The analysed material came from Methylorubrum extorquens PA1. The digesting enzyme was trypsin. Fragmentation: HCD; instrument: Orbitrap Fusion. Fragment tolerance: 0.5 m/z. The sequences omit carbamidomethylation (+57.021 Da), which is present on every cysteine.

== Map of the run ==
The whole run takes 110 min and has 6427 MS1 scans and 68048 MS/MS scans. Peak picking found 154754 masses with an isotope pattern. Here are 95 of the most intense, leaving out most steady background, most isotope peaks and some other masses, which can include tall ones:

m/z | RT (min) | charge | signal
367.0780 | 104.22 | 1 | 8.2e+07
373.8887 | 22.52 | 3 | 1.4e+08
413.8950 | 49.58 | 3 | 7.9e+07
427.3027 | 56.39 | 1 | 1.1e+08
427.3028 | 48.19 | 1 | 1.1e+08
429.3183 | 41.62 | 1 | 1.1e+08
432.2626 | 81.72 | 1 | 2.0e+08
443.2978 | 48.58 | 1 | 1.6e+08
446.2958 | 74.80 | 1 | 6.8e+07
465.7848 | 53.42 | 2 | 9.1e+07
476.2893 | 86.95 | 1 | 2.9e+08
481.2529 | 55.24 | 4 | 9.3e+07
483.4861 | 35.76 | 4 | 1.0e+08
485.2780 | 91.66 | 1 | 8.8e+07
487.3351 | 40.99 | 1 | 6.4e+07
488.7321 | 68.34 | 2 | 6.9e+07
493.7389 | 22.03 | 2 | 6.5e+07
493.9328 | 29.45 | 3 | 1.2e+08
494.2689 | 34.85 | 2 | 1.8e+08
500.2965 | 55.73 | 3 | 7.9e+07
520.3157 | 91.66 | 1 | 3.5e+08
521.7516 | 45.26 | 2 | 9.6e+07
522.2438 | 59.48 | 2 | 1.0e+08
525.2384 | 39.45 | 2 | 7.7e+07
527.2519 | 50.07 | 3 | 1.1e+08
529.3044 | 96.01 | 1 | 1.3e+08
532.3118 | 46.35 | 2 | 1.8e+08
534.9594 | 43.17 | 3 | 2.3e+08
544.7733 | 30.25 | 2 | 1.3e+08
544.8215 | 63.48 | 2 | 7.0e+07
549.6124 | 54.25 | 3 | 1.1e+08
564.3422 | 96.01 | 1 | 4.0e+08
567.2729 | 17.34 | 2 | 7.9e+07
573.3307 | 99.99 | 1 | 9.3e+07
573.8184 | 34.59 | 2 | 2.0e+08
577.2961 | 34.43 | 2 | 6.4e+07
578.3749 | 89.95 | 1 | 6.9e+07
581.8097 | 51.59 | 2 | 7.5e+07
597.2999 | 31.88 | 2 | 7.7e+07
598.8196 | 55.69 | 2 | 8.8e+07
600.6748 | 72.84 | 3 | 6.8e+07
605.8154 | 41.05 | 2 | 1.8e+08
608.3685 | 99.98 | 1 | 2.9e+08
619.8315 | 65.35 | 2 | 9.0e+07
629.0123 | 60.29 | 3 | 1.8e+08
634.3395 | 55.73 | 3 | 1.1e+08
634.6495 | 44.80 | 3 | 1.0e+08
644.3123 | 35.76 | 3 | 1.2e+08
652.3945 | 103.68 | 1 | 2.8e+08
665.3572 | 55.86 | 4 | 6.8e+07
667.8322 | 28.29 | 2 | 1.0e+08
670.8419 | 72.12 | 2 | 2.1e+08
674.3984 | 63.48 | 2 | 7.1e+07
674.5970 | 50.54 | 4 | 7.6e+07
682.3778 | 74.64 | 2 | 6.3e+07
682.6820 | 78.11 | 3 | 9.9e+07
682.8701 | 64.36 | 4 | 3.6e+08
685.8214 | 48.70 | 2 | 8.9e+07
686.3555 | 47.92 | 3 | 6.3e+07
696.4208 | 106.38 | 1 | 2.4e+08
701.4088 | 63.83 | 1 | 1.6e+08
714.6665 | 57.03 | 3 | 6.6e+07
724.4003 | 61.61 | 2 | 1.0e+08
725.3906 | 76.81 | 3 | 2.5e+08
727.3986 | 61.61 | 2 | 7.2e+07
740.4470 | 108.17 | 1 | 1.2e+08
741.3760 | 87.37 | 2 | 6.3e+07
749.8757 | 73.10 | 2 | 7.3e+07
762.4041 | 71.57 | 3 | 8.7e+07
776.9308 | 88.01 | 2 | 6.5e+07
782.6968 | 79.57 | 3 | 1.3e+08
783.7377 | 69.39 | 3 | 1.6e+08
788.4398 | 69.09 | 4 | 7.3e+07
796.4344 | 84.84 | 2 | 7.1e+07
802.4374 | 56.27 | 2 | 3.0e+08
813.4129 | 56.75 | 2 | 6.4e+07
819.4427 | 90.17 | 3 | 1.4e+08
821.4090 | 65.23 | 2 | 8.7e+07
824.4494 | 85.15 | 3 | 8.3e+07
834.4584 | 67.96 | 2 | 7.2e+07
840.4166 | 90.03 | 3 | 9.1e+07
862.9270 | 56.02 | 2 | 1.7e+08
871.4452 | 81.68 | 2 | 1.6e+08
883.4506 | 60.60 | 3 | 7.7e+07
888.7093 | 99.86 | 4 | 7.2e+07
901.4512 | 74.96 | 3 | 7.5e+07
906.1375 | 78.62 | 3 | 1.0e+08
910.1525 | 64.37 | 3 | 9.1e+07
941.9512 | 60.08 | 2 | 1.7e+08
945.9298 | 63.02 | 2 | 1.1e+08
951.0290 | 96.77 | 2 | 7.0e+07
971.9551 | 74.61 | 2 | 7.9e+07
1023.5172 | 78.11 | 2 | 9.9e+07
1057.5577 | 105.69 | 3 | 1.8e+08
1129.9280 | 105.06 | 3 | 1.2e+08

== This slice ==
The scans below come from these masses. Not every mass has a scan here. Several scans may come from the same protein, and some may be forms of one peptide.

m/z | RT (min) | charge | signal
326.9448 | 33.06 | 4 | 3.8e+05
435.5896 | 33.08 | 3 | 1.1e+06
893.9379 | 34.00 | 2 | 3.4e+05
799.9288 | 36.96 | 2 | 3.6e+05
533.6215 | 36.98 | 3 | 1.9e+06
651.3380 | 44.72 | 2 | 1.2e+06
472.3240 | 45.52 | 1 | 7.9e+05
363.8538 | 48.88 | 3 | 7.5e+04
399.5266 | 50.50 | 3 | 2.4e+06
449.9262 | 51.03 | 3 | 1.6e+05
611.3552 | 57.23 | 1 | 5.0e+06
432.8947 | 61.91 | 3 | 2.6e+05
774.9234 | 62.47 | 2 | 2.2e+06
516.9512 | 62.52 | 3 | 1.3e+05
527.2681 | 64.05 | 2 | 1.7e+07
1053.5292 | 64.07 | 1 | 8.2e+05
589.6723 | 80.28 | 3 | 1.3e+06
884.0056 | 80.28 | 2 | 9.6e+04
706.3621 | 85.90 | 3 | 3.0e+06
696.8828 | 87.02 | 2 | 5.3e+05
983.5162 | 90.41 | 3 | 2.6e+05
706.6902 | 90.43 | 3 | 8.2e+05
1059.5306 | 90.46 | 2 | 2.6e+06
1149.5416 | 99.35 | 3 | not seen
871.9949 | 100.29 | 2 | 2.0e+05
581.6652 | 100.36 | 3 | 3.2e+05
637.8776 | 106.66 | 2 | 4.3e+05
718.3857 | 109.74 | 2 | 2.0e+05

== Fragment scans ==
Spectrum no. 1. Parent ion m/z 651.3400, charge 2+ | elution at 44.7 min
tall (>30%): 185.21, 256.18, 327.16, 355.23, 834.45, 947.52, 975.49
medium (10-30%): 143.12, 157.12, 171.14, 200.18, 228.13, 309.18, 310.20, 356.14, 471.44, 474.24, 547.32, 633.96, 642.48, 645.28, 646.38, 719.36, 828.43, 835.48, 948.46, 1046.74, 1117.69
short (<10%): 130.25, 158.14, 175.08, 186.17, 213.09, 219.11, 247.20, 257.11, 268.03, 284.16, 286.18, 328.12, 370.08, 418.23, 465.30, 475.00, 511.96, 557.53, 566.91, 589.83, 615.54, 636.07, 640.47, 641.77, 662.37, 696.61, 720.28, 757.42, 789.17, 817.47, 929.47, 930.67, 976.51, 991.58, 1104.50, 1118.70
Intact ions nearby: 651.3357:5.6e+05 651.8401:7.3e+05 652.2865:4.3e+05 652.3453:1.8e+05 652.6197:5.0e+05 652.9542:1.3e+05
Fragment ions:
| m/z | ion |
|---|---|
| 256.18 | b3 |
| 947.52 | y9 |
| 834.45 | y8 |
| 185.21 | b2 |
| 355.23 | b4 |
| 157.12 | a2 or y1-H2O |
| 719.36 | y7 |
| 642.48 | precursor-H2O^2 |
| 474.24 | y9^2 |
| 547.32 | y5 |
| 228.13 | y2-H2O or a3 |
| 645.28 | y6-NH3 |
| 356.14 | b4+i |
| 835.48 | y8+i |
| 1117.69 | y11 |
| 948.46 | y9+i |
| 662.37 | y6 |
| 817.47 | y8-NH3 |
| 720.28 | y7+i |
| 1118.70 | y11+i |
| 175.08 | y1 |
| 418.23 | y4 |
| 929.47 | y9-H2O |
| 640.47 | b7 |
| 465.30 | y9-H2O^2 |
Possible sequences:
1. AIAVIN(+0.98)GDEATAR, probability 98%
From: Glutamine amidotransferase (BK022_18205, Q8RPA2, Methylorubrum extorquens)

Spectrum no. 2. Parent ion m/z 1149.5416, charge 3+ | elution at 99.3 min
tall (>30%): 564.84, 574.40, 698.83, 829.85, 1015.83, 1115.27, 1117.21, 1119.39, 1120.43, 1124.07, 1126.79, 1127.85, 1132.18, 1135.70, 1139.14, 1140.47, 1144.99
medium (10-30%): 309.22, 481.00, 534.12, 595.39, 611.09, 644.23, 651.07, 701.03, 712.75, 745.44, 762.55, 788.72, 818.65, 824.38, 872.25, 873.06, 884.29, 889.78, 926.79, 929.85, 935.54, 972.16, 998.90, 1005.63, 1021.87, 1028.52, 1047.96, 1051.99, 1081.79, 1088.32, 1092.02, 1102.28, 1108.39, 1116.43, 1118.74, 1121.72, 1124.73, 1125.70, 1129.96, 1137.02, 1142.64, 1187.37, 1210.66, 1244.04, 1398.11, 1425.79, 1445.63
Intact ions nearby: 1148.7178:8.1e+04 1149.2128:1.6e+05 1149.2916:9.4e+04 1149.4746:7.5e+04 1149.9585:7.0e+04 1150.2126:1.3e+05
Fragment ions: none made
Possible sequences: unknown

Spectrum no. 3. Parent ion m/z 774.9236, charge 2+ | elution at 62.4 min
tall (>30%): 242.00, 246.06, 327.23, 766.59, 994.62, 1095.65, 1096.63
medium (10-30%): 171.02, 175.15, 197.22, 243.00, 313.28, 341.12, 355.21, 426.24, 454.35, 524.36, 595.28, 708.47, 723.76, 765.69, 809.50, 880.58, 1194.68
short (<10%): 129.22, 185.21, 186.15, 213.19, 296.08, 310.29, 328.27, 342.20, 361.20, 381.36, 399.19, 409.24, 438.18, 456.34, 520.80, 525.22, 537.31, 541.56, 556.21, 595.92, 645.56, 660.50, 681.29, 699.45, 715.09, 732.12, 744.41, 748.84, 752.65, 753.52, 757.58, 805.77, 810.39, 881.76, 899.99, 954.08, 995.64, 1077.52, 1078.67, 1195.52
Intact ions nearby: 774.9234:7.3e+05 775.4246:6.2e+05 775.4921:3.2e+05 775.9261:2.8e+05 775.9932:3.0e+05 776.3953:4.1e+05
Fragment ions:
| m/z | ion |
|---|---|
| 1095.65 | y10 |
| 242.00 | b3 |
| 1096.63 | y10+i |
| 327.23 | a4 |
| 994.62 | y9 |
| 246.06 | y2 |
| 809.50 | y7 |
| 1194.68 | y11 |
| 880.58 | y8 |
| 355.21 | b4 |
| 426.24 | a5 |
| 595.28 | y5 |
| 708.47 | y6 |
| 454.35 | b5 |
| 524.36 | y4 |
| 171.02 | b2 |
| 175.15 | y1 |
| 361.20 | y3 |
| 537.31 | b6-H2O |
| 995.64 | y9+i |
| 1195.52 | y11+i |
| 810.39 | y7+i |
| 1077.52 | y10-H2O |
| 1078.67 | y10-NH3 |
| 525.22 | y4+i |
| 881.76 | y8+i |
Possible sequences:
1. IGALVTNATLAYDAR, probability 99%
From: Oxidoreductase, FAD-binding subunit putative molybdopterin oxidoreductase, xanthine dehydrogenase family (TK0001_5383, A0A2N9AXB5, Methylorubrum extorquens)

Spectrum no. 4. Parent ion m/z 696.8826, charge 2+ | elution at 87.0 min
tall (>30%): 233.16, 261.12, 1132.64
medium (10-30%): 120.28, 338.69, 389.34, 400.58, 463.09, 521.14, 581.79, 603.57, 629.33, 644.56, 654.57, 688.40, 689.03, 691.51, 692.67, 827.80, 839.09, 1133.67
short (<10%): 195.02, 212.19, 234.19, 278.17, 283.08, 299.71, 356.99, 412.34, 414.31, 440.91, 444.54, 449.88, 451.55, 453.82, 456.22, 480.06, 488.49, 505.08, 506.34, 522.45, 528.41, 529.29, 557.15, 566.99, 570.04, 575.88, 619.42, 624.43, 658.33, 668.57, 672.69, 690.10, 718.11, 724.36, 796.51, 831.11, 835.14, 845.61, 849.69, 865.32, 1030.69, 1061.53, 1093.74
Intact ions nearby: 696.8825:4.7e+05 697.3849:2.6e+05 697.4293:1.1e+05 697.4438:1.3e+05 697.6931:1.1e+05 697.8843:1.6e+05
Fragment ions:
| m/z | ion |
|---|---|
| 233.16 | a2 |
| 261.12 | b2 |
| 1132.64 | y11 |
| 1133.67 | y11+i |
| 389.34 | b4 |
| 522.45 | y10-H2O^2 |
| 1061.53 | y10 |
| 278.17 | y2 |
| 566.99 | y11^2 |
| 619.42 | y5 |
| 506.34 | y4 |
Possible sequences:
1. FIAGGTNLIDLMK, probability 80%
2. FIAGGTNLLDLMK, probability 20%
The I/L forms fit the peaks equally well.
From: Oxidoreductase, FAD-binding subunit putative molybdopterin oxidoreductase, xanthine dehydrogenase family (TK0001_5383, A0A2N9AXB5, Methylorubrum extorquens)

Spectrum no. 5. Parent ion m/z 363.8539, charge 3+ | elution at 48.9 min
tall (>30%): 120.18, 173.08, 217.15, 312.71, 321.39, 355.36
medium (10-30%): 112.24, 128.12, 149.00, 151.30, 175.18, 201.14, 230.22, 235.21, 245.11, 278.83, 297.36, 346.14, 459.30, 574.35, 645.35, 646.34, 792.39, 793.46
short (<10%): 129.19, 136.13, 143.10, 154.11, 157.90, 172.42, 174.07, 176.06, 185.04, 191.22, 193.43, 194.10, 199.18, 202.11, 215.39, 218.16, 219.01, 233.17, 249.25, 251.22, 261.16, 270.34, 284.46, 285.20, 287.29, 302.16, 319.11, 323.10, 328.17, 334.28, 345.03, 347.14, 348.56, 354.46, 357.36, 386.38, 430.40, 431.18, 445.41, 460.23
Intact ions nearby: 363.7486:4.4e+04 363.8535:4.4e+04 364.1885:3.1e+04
Fragment ions:
| m/z | ion |
|---|---|
| 173.08 | a2 |
| 120.18 | F immonium |
| 645.35 | y5 |
| 459.30 | y3 |
| 278.83 | y4-H2O^2 |
| 230.22 | y3^2 |
| 175.18 | y1 |
| 792.39 | y6 |
| 646.34 | y5+i |
| 574.35 | y4 |
| 201.14 | b2 |
| 793.46 | y6+i |
| 297.36 | y7^3 |
| 445.41 | y7^2 or b4 |
| 460.23 | y3+i |
Possible sequences:
1. SIPFADFHR, probability 98%
From: Oxidoreductase, FAD-binding subunit putative molybdopterin oxidoreductase, xanthine dehydrogenase family (TK0001_5383, A0A2N9AXB5, Methylorubrum extorquens)

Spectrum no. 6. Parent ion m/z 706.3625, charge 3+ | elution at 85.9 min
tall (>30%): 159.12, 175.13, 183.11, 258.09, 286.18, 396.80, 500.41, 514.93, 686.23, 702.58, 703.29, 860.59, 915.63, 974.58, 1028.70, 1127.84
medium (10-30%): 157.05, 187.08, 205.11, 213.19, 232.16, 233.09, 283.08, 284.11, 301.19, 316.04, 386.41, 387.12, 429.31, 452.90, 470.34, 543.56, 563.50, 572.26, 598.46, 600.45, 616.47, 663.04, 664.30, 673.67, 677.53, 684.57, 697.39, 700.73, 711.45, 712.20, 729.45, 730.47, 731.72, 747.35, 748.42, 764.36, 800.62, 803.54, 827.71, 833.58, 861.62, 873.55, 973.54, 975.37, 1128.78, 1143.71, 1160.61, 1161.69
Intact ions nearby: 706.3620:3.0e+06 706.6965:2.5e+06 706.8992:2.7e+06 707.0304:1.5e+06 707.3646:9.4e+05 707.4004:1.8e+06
Fragment ions:
| m/z | ion |
|---|---|
| 159.12 | W immonium |
| 860.59 | y8 |
| 974.58 | y9 |
| 702.58 | y6 |
| 686.23 | y12^2 |
| 500.41 | y4 |
| 175.13 | y1 |
| 205.11 | a2 |
| 700.73 | precursor-H2O^3 |
| 563.50 | b10-H2O^2 |
| 1160.61 | y10 |
| 233.09 | b2 |
| 800.62 | b15-H2O^2 |
| 747.35 | b7 |
| 861.62 | y8+i |
| 1143.71 | b10 or y10-NH3 |
| 729.45 | b7-H2O |
| 470.34 | b9-H2O^2 |
| 429.31 | b4-H2O |
| 748.42 | b7+i |
| 803.54 | y7 |
Possible sequences:
1. TMTIDGQPIWNGTSDLIVR, probability 99%
From: Glutamine amidotransferase (BK022_18205, Q8RPA2, Methylorubrum extorquens)

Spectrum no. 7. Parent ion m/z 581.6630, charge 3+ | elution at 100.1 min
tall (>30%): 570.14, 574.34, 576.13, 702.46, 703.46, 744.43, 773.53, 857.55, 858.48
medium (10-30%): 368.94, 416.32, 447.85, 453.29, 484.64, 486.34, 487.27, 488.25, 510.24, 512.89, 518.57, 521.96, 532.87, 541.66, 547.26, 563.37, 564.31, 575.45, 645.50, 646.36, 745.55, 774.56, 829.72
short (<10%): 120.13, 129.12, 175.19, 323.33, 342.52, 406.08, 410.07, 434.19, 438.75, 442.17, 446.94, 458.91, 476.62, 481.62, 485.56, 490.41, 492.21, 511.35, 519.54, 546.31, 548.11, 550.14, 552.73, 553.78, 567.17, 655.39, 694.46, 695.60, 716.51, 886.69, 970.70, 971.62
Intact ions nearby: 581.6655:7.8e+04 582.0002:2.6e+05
Fragment ions:
| m/z | ion |
|---|---|
| 702.46 | y7 |
| 703.46 | y7+i |
| 574.34 | y5 |
| 857.55 | b8 |
| 773.53 | y8 |
| 744.43 | b7 |
| 487.27 | y4 or b4 |
| 774.56 | y8+i |
| 645.50 | y6 |
| 745.55 | b7+i |
| 416.32 | y3 |
| 886.69 | y9 |
| 970.70 | b9 |
| 323.33 | y6^2 |
| 175.19 | y1 |
| 716.51 | a7 |
Possible sequences:
1. YPLLADAILAGASAQLR, probability 99%
From: Oxidoreductase, FAD-binding subunit putative molybdopterin oxidoreductase, xanthine dehydrogenase family (TK0001_5383, A0A2N9AXB5, Methylorubrum extorquens)

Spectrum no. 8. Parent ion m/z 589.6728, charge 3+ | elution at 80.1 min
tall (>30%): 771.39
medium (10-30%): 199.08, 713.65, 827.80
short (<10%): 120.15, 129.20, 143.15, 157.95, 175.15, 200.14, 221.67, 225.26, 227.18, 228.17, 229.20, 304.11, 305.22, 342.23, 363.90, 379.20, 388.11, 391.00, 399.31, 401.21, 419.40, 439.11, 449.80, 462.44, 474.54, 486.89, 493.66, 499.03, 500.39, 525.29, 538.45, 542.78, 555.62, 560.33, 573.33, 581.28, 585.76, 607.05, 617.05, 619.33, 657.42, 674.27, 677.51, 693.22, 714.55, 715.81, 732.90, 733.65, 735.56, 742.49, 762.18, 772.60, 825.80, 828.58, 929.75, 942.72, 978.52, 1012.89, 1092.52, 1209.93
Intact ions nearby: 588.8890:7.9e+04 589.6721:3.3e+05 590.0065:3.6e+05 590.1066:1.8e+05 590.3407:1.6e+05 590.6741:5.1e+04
Fragment ions:
| m/z | ion |
|---|---|
| 771.39 | y13^2 |
| 199.08 | a2 |
| 827.80 | y14^2 |
| 713.65 | y12^2 |
| 227.18 | b2 |
| 304.11 | y2 |
| 175.15 | y1 |
Possible sequences:
1. LIDITRLPLGEIEER, probability 99%
From: Oxidoreductase, FAD-binding subunit putative molybdopterin oxidoreductase, xanthine dehydrogenase family (TK0001_5383, A0A2N9AXB5, Methylorubrum extorquens)

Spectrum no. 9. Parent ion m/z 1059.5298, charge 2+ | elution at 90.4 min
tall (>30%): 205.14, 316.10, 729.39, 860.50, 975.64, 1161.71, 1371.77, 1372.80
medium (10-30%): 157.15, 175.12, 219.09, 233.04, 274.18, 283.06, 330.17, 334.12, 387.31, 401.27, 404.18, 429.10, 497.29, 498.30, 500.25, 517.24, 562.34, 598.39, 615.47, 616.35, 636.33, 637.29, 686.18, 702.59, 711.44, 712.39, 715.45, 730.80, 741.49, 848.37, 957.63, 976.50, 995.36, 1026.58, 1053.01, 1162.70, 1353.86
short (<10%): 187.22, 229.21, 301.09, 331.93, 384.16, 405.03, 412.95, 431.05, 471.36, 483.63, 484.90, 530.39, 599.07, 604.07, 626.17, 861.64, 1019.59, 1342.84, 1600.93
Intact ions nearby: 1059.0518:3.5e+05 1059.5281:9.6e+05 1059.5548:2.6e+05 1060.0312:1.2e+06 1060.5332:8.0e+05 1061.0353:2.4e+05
Relative to scan 6, this peptide measures about 0.98 Da heavier. Recurring here: scan 6's b2, y1, y4 and y8.
Fragment ions:
| m/z | ion |
|---|---|
| 1371.77 | y12 |
| 975.64 | y9 |
| 1161.71 | y10 |
| 1372.80 | y12+i |
| 860.50 | y8 |
| 729.39 | b7-H2O |
| 316.10 | b3-H2O |
| 205.14 | a2 |
| 334.12 | b3 |
| 500.25 | y4 |
| 598.39 | y5-NH3 |
| 1162.70 | y10+i |
| 976.50 | y9+i |
| 175.12 | y1 |
| 274.18 | y2 |
| 562.34 | b5 |
| 233.04 | b2 |
| 615.47 | y5 |
| 387.31 | y3 |
| 157.15 | y1-H2O |
| 861.64 | y8+i |
Possible sequences:
1. TMTIDGQPIWN(+0.98)GTSDLIVR, probability 99%
From: Glutamine amidotransferase (BK022_18205, Q8RPA2, Methylorubrum extorquens)

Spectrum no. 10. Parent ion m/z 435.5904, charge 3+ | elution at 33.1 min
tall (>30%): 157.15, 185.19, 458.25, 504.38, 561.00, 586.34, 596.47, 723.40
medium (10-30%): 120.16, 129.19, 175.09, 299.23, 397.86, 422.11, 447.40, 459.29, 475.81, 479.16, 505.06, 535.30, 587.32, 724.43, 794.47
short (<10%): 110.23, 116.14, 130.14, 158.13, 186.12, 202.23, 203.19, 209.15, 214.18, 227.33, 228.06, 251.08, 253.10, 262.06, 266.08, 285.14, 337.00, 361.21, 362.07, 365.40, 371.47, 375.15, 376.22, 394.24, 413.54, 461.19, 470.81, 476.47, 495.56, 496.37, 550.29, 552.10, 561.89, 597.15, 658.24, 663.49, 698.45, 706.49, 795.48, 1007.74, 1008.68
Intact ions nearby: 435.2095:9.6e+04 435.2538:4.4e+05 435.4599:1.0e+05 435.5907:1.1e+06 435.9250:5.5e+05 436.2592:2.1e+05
Fragment ions:
| m/z | ion |
|---|---|
| 561.00 | y10^2 |
| 504.38 | y9^2 |
| 157.15 | a2 or y1-H2O |
| 458.25 | y3 |
| 185.19 | b2 |
| 723.40 | y5 |
| 596.47 | y11^2 |
| 586.34 | y4 |
| 794.47 | y6 |
| 475.81 | y8^2 |
| 397.86 | y6^2 |
| 175.09 | y1 |
| 724.43 | y5+i |
| 587.32 | y4+i |
| 459.29 | y3+i |
| 447.40 | y7^2 |
| 795.48 | y6+i |
| 394.24 | b5-H2O |
| 361.21 | y2 |
Possible sequences:
1. LALGGVAHKPWR, probability 99%
From: Oxidoreductase, FAD-binding subunit putative molybdopterin oxidoreductase, xanthine dehydrogenase family (TK0001_5383, A0A2N9AXB5, Methylorubrum extorquens)

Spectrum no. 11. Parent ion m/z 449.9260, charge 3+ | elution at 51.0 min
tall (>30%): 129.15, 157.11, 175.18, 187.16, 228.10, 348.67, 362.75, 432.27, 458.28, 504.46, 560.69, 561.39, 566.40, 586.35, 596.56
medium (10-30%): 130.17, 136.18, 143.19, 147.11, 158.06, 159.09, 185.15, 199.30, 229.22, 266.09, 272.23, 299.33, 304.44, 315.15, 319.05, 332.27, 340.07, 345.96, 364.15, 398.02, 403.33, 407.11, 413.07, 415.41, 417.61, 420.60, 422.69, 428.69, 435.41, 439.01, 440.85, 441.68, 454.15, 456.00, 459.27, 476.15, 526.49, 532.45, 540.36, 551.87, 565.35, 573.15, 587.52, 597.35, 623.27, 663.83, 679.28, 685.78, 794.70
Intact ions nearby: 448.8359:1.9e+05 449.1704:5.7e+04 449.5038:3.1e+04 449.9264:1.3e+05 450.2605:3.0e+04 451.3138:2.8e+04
Against scan 10, this peptide measures about 43.01 Da heavier. The peaks in common include scan 10's y1, y3, y4, y9^2, y10^2 and y11^2. Shifted by that mass: that scan's b2 to 228.10.
Fragment ions:
| m/z | ion |
|---|---|
| 504.46 | y9^2 |
| 157.11 | b1 |
| 129.15 | a1 |
| 596.56 | y11^2 |
| 458.28 | y3 |
| 586.35 | y4 |
| 228.10 | b2 |
| 560.69 | y10^2 |
| 175.18 | y1 |
| 159.09 | W immonium |
| 398.02 | y6^2 or y11^3 |
Possible sequences:
1. (+43.01)-LALGGVAHKPWR, probability 80%
From: Oxidoreductase, FAD-binding subunit putative molybdopterin oxidoreductase, xanthine dehydrogenase family (TK0001_5383, A0A2N9AXB5, Methylorubrum extorquens), if the peptide is right

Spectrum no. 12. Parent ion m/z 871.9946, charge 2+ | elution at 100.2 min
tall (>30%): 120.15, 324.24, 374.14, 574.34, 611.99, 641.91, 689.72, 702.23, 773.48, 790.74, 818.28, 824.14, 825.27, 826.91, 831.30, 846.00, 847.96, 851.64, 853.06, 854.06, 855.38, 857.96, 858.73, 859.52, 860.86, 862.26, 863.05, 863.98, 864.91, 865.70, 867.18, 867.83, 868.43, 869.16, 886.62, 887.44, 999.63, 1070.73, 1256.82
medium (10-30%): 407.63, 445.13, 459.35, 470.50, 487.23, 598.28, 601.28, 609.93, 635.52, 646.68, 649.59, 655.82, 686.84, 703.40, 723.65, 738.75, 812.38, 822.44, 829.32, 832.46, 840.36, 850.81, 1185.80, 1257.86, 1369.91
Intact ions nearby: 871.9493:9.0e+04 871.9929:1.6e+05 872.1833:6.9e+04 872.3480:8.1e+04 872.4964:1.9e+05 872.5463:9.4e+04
Same neutral mass as scan 7, in a different charge state and at about the same time. The peaks in common include scan 7's y5, y7, y8 and y9.
Fragment ions:
| m/z | ion |
|---|---|
| 886.62 | y9 |
| 863.05 | precursor-H2O^2 |
| 702.23 | y7 |
| 1256.82 | y13 |
| 574.34 | y5 |
| 773.48 | y8 |
| 374.14 | b3 |
| 1070.73 | y11 |
| 790.74 | y16^2 |
| 999.63 | y10 |
| 887.44 | y9+i |
| 703.40 | y7+i |
| 487.23 | y4 or b4 |
| 459.35 | a4 |
| 1185.80 | y12 |
| 1257.86 | y13+i |
| 1369.91 | y14 |
Possible sequences:
1. YPLLADAILAGASAQLR, probability 99%
From: Oxidoreductase, FAD-binding subunit putative molybdopterin oxidoreductase, xanthine dehydrogenase family (TK0001_5383, A0A2N9AXB5, Methylorubrum extorquens)

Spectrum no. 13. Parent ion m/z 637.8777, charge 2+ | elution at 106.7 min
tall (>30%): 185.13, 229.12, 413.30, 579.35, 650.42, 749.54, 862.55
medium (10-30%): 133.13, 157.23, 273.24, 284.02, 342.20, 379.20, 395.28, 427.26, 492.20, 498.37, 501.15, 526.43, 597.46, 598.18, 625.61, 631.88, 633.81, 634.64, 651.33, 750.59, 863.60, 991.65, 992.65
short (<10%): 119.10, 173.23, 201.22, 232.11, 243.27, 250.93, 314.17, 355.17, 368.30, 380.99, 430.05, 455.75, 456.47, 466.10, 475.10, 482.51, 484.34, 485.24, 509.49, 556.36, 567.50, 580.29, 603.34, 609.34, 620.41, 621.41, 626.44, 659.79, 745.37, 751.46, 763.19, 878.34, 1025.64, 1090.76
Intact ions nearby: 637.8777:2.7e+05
Fragment ions:
| m/z | ion |
|---|---|
| 650.42 | y6 |
| 749.54 | y7 |
| 579.35 | y5 |
| 185.13 | b2 |
| 413.30 | b4 |
| 862.55 | y8 |
| 991.65 | y9 |
| 157.23 | a2 or y1-H2O |
| 379.20 | y3 |
| 526.43 | b5 |
| 625.61 | b6 |
| 492.20 | y4 |
| 651.33 | y6+i |
| 498.37 | a5 |
| 992.65 | y9+i |
| 750.59 | y7+i |
| 863.60 | y8+i |
| 284.02 | b3 |
| 597.46 | a6 |
| 395.28 | b4-H2O |
| 580.29 | y5+i |
| 1090.76 | y10 |
| 626.44 | b6+i |
| 232.11 | y2 |
| 1025.64 | b10-H2O |
Possible sequences:
1. ALVELVASLFGR, probability 99%
From: Arginase (BK022_17105, A0A1S1P3N3, Methylorubrum extorquens)

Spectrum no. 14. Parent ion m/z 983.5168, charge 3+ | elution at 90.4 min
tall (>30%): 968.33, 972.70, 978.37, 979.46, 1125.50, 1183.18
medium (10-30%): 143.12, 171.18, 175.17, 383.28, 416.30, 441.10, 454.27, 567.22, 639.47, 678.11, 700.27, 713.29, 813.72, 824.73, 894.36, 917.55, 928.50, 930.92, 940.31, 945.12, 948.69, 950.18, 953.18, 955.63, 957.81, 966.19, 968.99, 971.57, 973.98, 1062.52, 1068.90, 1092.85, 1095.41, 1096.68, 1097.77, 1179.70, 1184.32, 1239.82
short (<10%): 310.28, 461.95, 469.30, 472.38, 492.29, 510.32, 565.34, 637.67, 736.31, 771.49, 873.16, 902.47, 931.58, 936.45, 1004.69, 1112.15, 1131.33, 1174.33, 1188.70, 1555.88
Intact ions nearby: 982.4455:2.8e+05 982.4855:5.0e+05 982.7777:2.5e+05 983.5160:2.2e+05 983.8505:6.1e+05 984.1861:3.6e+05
Fragment ions:
| m/z | ion |
|---|---|
| 968.33 | y20^2 |
| 1125.50 | y24^2 |
| 416.30 | y4 |
| 1096.68 | y23^2 |
| 971.57 | y10-NH3 |
| 171.18 | b2 |
| 383.28 | b4-H2O |
| 143.12 | a2 |
| 454.27 | b5-H2O |
| 700.27 | b7 |
| 567.22 | b6-H2O |
| 813.72 | y17^2 |
| 175.17 | y1 |
| 771.49 | y8-NH3 |
| 1188.70 | y12 |
| 472.38 | b5 |
Possible sequences:
1. AVETALDGGSLPLVAGGDHSLSLGSIDGALR, probability 90%
From: Arginase (BK022_17105, A0A1S1P3N3, Methylorubrum extorquens)

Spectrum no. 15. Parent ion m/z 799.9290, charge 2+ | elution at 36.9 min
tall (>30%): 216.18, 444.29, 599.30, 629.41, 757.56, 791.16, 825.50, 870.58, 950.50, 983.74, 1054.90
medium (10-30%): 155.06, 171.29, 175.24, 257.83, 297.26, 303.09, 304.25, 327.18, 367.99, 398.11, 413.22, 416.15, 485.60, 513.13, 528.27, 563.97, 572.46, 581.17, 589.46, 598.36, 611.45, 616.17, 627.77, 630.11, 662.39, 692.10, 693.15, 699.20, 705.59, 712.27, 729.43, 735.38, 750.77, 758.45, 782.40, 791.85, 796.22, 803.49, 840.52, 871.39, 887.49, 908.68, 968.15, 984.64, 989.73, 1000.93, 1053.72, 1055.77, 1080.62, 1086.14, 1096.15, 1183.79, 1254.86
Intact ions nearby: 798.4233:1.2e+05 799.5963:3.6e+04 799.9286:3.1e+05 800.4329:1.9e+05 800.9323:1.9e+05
Fragment ions:
| m/z | ion |
|---|---|
| 757.56 | y7 |
| 629.41 | y6 |
| 444.29 | y4 |
| 870.58 | y8 |
| 791.16 | precursor-H2O^2 |
| 216.18 | b2 |
| 983.74 | y9 |
| 825.50 | b8-NH3 |
| 599.30 | b6-NH3 |
| 1054.90 | y10 |
| 416.15 | b4 |
| 1183.79 | y11 |
| 729.43 | b7 |
| 598.36 | b6-H2O |
| 758.45 | y7+i |
| 984.64 | y9+i |
| 1254.86 | y12 |
| 398.11 | b4-H2O |
| 175.24 | y1 |
| 616.17 | b6 |
| 528.27 | b5-NH3 |
| 572.46 | y5 |
| 1055.77 | y10+i |
| 871.39 | y8+i |
| 611.45 | y6-H2O |
| 327.18 | b3-H2O |
Possible sequences:
1. NTEAEALLQGKPATR, probability 99%
From: Oxidoreductase, FAD-binding subunit putative molybdopterin oxidoreductase, xanthine dehydrogenase family (TK0001_5383, A0A2N9AXB5, Methylorubrum extorquens)

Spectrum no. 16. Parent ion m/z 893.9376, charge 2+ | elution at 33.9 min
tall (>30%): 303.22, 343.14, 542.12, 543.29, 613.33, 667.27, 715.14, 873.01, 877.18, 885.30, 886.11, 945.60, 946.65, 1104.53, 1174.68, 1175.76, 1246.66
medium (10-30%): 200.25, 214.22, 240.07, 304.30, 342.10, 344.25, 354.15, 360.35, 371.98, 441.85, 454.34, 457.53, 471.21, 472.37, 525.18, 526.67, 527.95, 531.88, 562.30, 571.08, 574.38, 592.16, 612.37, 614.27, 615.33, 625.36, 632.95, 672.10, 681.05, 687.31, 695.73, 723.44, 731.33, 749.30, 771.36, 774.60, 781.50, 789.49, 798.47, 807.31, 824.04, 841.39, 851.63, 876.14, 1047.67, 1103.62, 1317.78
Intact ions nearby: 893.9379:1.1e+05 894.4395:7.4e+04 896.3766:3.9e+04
Fragment ions:
| m/z | ion |
|---|---|
| 945.60 | y8 |
| 303.22 | y2 |
| 885.30 | precursor-H2O^2 |
| 343.14 | b3 |
| 1174.68 | y11 |
| 1175.76 | y11+i |
| 667.27 | b7-NH3 |
| 613.33 | b6 |
| 1103.62 | y10 |
| 471.21 | b4 |
| 214.22 | b2 |
| 615.33 | y5-H2O |
| 614.27 | b6+i |
| 525.18 | b5-NH3 |
Possible sequences:
1. (+43.01)-GLEQAAAGTPQSQSDKR, probability 75%
From: Oxidoreductase, FAD-binding subunit putative molybdopterin oxidoreductase, xanthine dehydrogenase family (TK0001_5383, A0A2N9AXB5, Methylorubrum extorquens), if the peptide is right

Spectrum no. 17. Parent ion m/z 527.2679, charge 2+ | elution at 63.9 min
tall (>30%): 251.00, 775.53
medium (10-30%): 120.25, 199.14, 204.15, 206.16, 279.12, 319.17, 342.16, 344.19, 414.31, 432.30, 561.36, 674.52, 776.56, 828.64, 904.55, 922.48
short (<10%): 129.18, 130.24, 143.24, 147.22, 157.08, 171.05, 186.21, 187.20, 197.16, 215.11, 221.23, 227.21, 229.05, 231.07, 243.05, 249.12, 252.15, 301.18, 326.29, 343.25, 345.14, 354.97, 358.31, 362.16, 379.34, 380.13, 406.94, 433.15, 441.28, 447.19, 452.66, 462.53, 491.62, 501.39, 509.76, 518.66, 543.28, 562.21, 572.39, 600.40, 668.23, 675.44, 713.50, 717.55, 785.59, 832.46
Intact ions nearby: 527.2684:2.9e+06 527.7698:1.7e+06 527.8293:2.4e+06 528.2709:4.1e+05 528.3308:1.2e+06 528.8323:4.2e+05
Fragment ions:
| m/z | ion |
|---|---|
| 251.00 | a2 |
| 775.53 | y7 |
| 204.15 | y2 |
| 279.12 | b2 |
| 561.36 | y5 |
| 922.48 | y8 |
| 674.52 | y6 |
| 120.25 | F immonium |
| 319.17 | y3 |
| 432.30 | y4 |
| 776.56 | y7+i |
| 414.31 | y4-H2O |
| 904.55 | y8-H2O |
| 187.20 | y2-NH3 |
| 362.16 | b3-H2O |
| 380.13 | b3 |
| 186.21 | y2-H2O |
| 675.44 | y6+i |
| 562.21 | y5+i |
| 301.18 | y3-H2O |
| 147.22 | y1 |
| 129.18 | y1-H2O |
| 543.28 | y5-H2O |
| 832.46 | b7-H2O |
| 433.15 | y4+i |
Possible sequences:
1. MFTLEIDGK, probability 99%
From: Glutamine amidotransferase (BK022_18205, Q8RPA2, Methylorubrum extorquens)

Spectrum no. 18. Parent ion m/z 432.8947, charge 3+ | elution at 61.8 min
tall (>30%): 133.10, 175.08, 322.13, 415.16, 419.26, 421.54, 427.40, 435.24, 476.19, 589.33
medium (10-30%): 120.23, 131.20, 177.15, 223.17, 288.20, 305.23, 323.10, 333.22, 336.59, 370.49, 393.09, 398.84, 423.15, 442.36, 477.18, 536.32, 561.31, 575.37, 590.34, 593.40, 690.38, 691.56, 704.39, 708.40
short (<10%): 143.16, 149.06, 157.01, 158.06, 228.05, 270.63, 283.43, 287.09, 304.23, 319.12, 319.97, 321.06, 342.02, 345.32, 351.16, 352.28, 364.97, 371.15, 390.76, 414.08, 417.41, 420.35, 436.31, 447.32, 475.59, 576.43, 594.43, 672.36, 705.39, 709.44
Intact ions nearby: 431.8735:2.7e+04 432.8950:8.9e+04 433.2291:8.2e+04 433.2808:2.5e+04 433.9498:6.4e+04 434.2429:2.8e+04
Fragment ions:
| m/z | ion |
|---|---|
| 476.19 | b4 |
| 322.13 | y2 |
| 435.24 | y3 |
| 589.33 | b5 |
| 419.26 | b3 |
| 175.08 | y1 |
| 477.18 | b4+i |
| 593.40 | y5 |
| 690.38 | y6-H2O |
| 575.37 | y5-H2O |
| 704.39 | b6 |
| 536.32 | y4 |
| 691.56 | y6-H2O+i |
| 120.23 | F immonium |
| 708.40 | y6 |
| 590.34 | b5+i |
| 594.43 | y5+i |
| 304.23 | b2 or y2-H2O |
| 436.31 | y3+i |
| 576.43 | y5-H2O+i |
| 420.35 | b3+i |
| 705.39 | b6+i |
Possible sequences:
1. RFDGLDGTLFR, probability 99%
From: Uncharacterized protein (BK022_15860, A0A1S1P3X0, Methylorubrum extorquens)

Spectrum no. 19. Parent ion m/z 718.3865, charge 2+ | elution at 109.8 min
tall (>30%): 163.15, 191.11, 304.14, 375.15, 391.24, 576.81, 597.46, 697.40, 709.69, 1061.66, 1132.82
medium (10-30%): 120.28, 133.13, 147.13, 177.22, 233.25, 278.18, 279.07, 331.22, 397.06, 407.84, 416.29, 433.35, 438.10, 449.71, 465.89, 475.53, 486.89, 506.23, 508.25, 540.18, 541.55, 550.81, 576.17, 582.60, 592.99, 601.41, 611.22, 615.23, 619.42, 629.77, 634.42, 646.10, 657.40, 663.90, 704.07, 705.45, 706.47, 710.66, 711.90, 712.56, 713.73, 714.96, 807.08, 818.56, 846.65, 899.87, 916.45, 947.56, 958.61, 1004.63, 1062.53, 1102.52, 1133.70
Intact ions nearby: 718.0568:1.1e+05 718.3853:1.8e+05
Fragment ions:
| m/z | ion |
|---|---|
| 191.11 | b1 |
| 304.14 | b2 |
| 1061.66 | y10 |
| 163.15 | a1 |
| 1132.82 | y11 |
| 709.69 | precursor-H2O^2 |
| 391.24 | y3 |
| 375.15 | b3 |
| 1004.63 | y9 |
| 1133.70 | y11+i |
| 147.13 | y1 |
| 120.28 | F immonium |
| 619.42 | y5 |
| 506.23 | y4 |
| 278.18 | y2 |
| 846.65 | y7 |
| 1062.53 | y10+i |
| 947.56 | y8 |
| 601.41 | y5-H2O |
Possible sequences:
1. (+43.01)-FIAGGTNLIDLMK, probability 85%
From: Oxidoreductase, FAD-binding subunit putative molybdopterin oxidoreductase, xanthine dehydrogenase family (TK0001_5383, A0A2N9AXB5, Methylorubrum extorquens)

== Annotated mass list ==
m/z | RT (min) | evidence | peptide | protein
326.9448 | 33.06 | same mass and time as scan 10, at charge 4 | LALGGVAHKPWR | Oxidoreductase, FAD-binding subunit putative molybdopterin oxidoreductase, xanthine dehydrogenase family (A0A2N9AXB5)
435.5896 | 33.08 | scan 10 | LALGGVAHKPWR | Oxidoreductase, FAD-binding subunit putative molybdopterin oxidoreductase, xanthine dehydrogenase family (A0A2N9AXB5)
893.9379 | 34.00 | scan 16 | (+43.01)-GLEQAAAGTPQSQSDKR (uncertain) | Oxidoreductase, FAD-binding subunit putative molybdopterin oxidoreductase, xanthine dehydrogenase family (A0A2N9AXB5), if the peptide is right
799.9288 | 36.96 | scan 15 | NTEAEALLQGKPATR | Oxidoreductase, FAD-binding subunit putative molybdopterin oxidoreductase, xanthine dehydrogenase family (A0A2N9AXB5)
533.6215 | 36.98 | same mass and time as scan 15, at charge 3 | NTEAEALLQGKPATR | Oxidoreductase, FAD-binding subunit putative molybdopterin oxidoreductase, xanthine dehydrogenase family (A0A2N9AXB5)
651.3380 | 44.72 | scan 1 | AIAVIN(+0.98)GDEATAR | Glutamine amidotransferase (Q8RPA2)
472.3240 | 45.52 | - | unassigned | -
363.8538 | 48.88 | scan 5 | SIPFADFHR | Oxidoreductase, FAD-binding subunit putative molybdopterin oxidoreductase, xanthine dehydrogenase family (A0A2N9AXB5)
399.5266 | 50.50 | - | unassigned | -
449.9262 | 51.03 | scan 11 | (+43.01)-LALGGVAHKPWR (uncertain) | Oxidoreductase, FAD-binding subunit putative molybdopterin oxidoreductase, xanthine dehydrogenase family (A0A2N9AXB5), if the peptide is right
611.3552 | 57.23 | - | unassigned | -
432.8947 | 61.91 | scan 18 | RFDGLDGTLFR | Uncharacterized protein (A0A1S1P3X0)
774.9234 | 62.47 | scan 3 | IGALVTNATLAYDAR | Oxidoreductase, FAD-binding subunit putative molybdopterin oxidoreductase, xanthine dehydrogenase family (A0A2N9AXB5)
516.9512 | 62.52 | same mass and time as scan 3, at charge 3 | IGALVTNATLAYDAR | Oxidoreductase, FAD-binding subunit putative molybdopterin oxidoreductase, xanthine dehydrogenase family (A0A2N9AXB5)
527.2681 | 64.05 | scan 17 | MFTLEIDGK | Glutamine amidotransferase (Q8RPA2)
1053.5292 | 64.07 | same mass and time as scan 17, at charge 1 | MFTLEIDGK | Glutamine amidotransferase (Q8RPA2)
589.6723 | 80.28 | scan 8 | LIDITRLPLGEIEER | Oxidoreductase, FAD-binding subunit putative molybdopterin oxidoreductase, xanthine dehydrogenase family (A0A2N9AXB5)
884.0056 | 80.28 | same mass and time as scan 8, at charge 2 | LIDITRLPLGEIEER | Oxidoreductase, FAD-binding subunit putative molybdopterin oxidoreductase, xanthine dehydrogenase family (A0A2N9AXB5)
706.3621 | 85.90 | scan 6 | TMTIDGQPIWNGTSDLIVR | Glutamine amidotransferase (Q8RPA2)
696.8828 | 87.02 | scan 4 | FIAGGTNLIDLMK (I or L uncertain) | Oxidoreductase, FAD-binding subunit putative molybdopterin oxidoreductase, xanthine dehydrogenase family (A0A2N9AXB5)
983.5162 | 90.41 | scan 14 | AVETALDGGSLPLVAGGDHSLSLGSIDGALR | Arginase (A0A1S1P3N3)
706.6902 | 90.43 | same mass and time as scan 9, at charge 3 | TMTIDGQPIWN(+0.98)GTSDLIVR | Glutamine amidotransferase (Q8RPA2)
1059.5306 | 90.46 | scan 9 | TMTIDGQPIWN(+0.98)GTSDLIVR | Glutamine amidotransferase (Q8RPA2)
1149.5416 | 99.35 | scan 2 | unassigned | -
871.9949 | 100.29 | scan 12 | YPLLADAILAGASAQLR | Oxidoreductase, FAD-binding subunit putative molybdopterin oxidoreductase, xanthine dehydrogenase family (A0A2N9AXB5)
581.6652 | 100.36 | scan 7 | YPLLADAILAGASAQLR | Oxidoreductase, FAD-binding subunit putative molybdopterin oxidoreductase, xanthine dehydrogenase family (A0A2N9AXB5)
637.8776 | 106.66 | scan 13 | ALVELVASLFGR | Arginase (A0A1S1P3N3)
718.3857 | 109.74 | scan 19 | (+43.01)-FIAGGTNLIDLMK | Oxidoreductase, FAD-binding subunit putative molybdopterin oxidoreductase, xanthine dehydrogenase family (A0A2N9AXB5)

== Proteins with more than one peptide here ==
- Scans 1, 6, 9 and 17: 3 peptides of Glutamine amidotransferase (BK022_18205, Q8RPA2, Methylorubrum extorquens). These scans cover residues 1-22 and 36-54 of its 115 residues.
- Scans 3, 4, 5, 7, 8, 10, 12, 15 and 19: 7 peptides of Oxidoreductase, FAD-binding subunit putative molybdopterin oxidoreductase, xanthine dehydrogenase family (TK0001_5383, A0A2N9AXB5, Methylorubrum extorquens). These scans cover residues 27-39, 48-62, 68-82, 87-103, 185-193 and 260-286 of its 338 residues. Scans 11 and 16 may belong here too.
- Scans 13 and 14: 2 peptides of Arginase (BK022_17105, A0A1S1P3N3, Methylorubrum extorquens). These scans cover residues 76-106 and 284-295 of its 308 residues.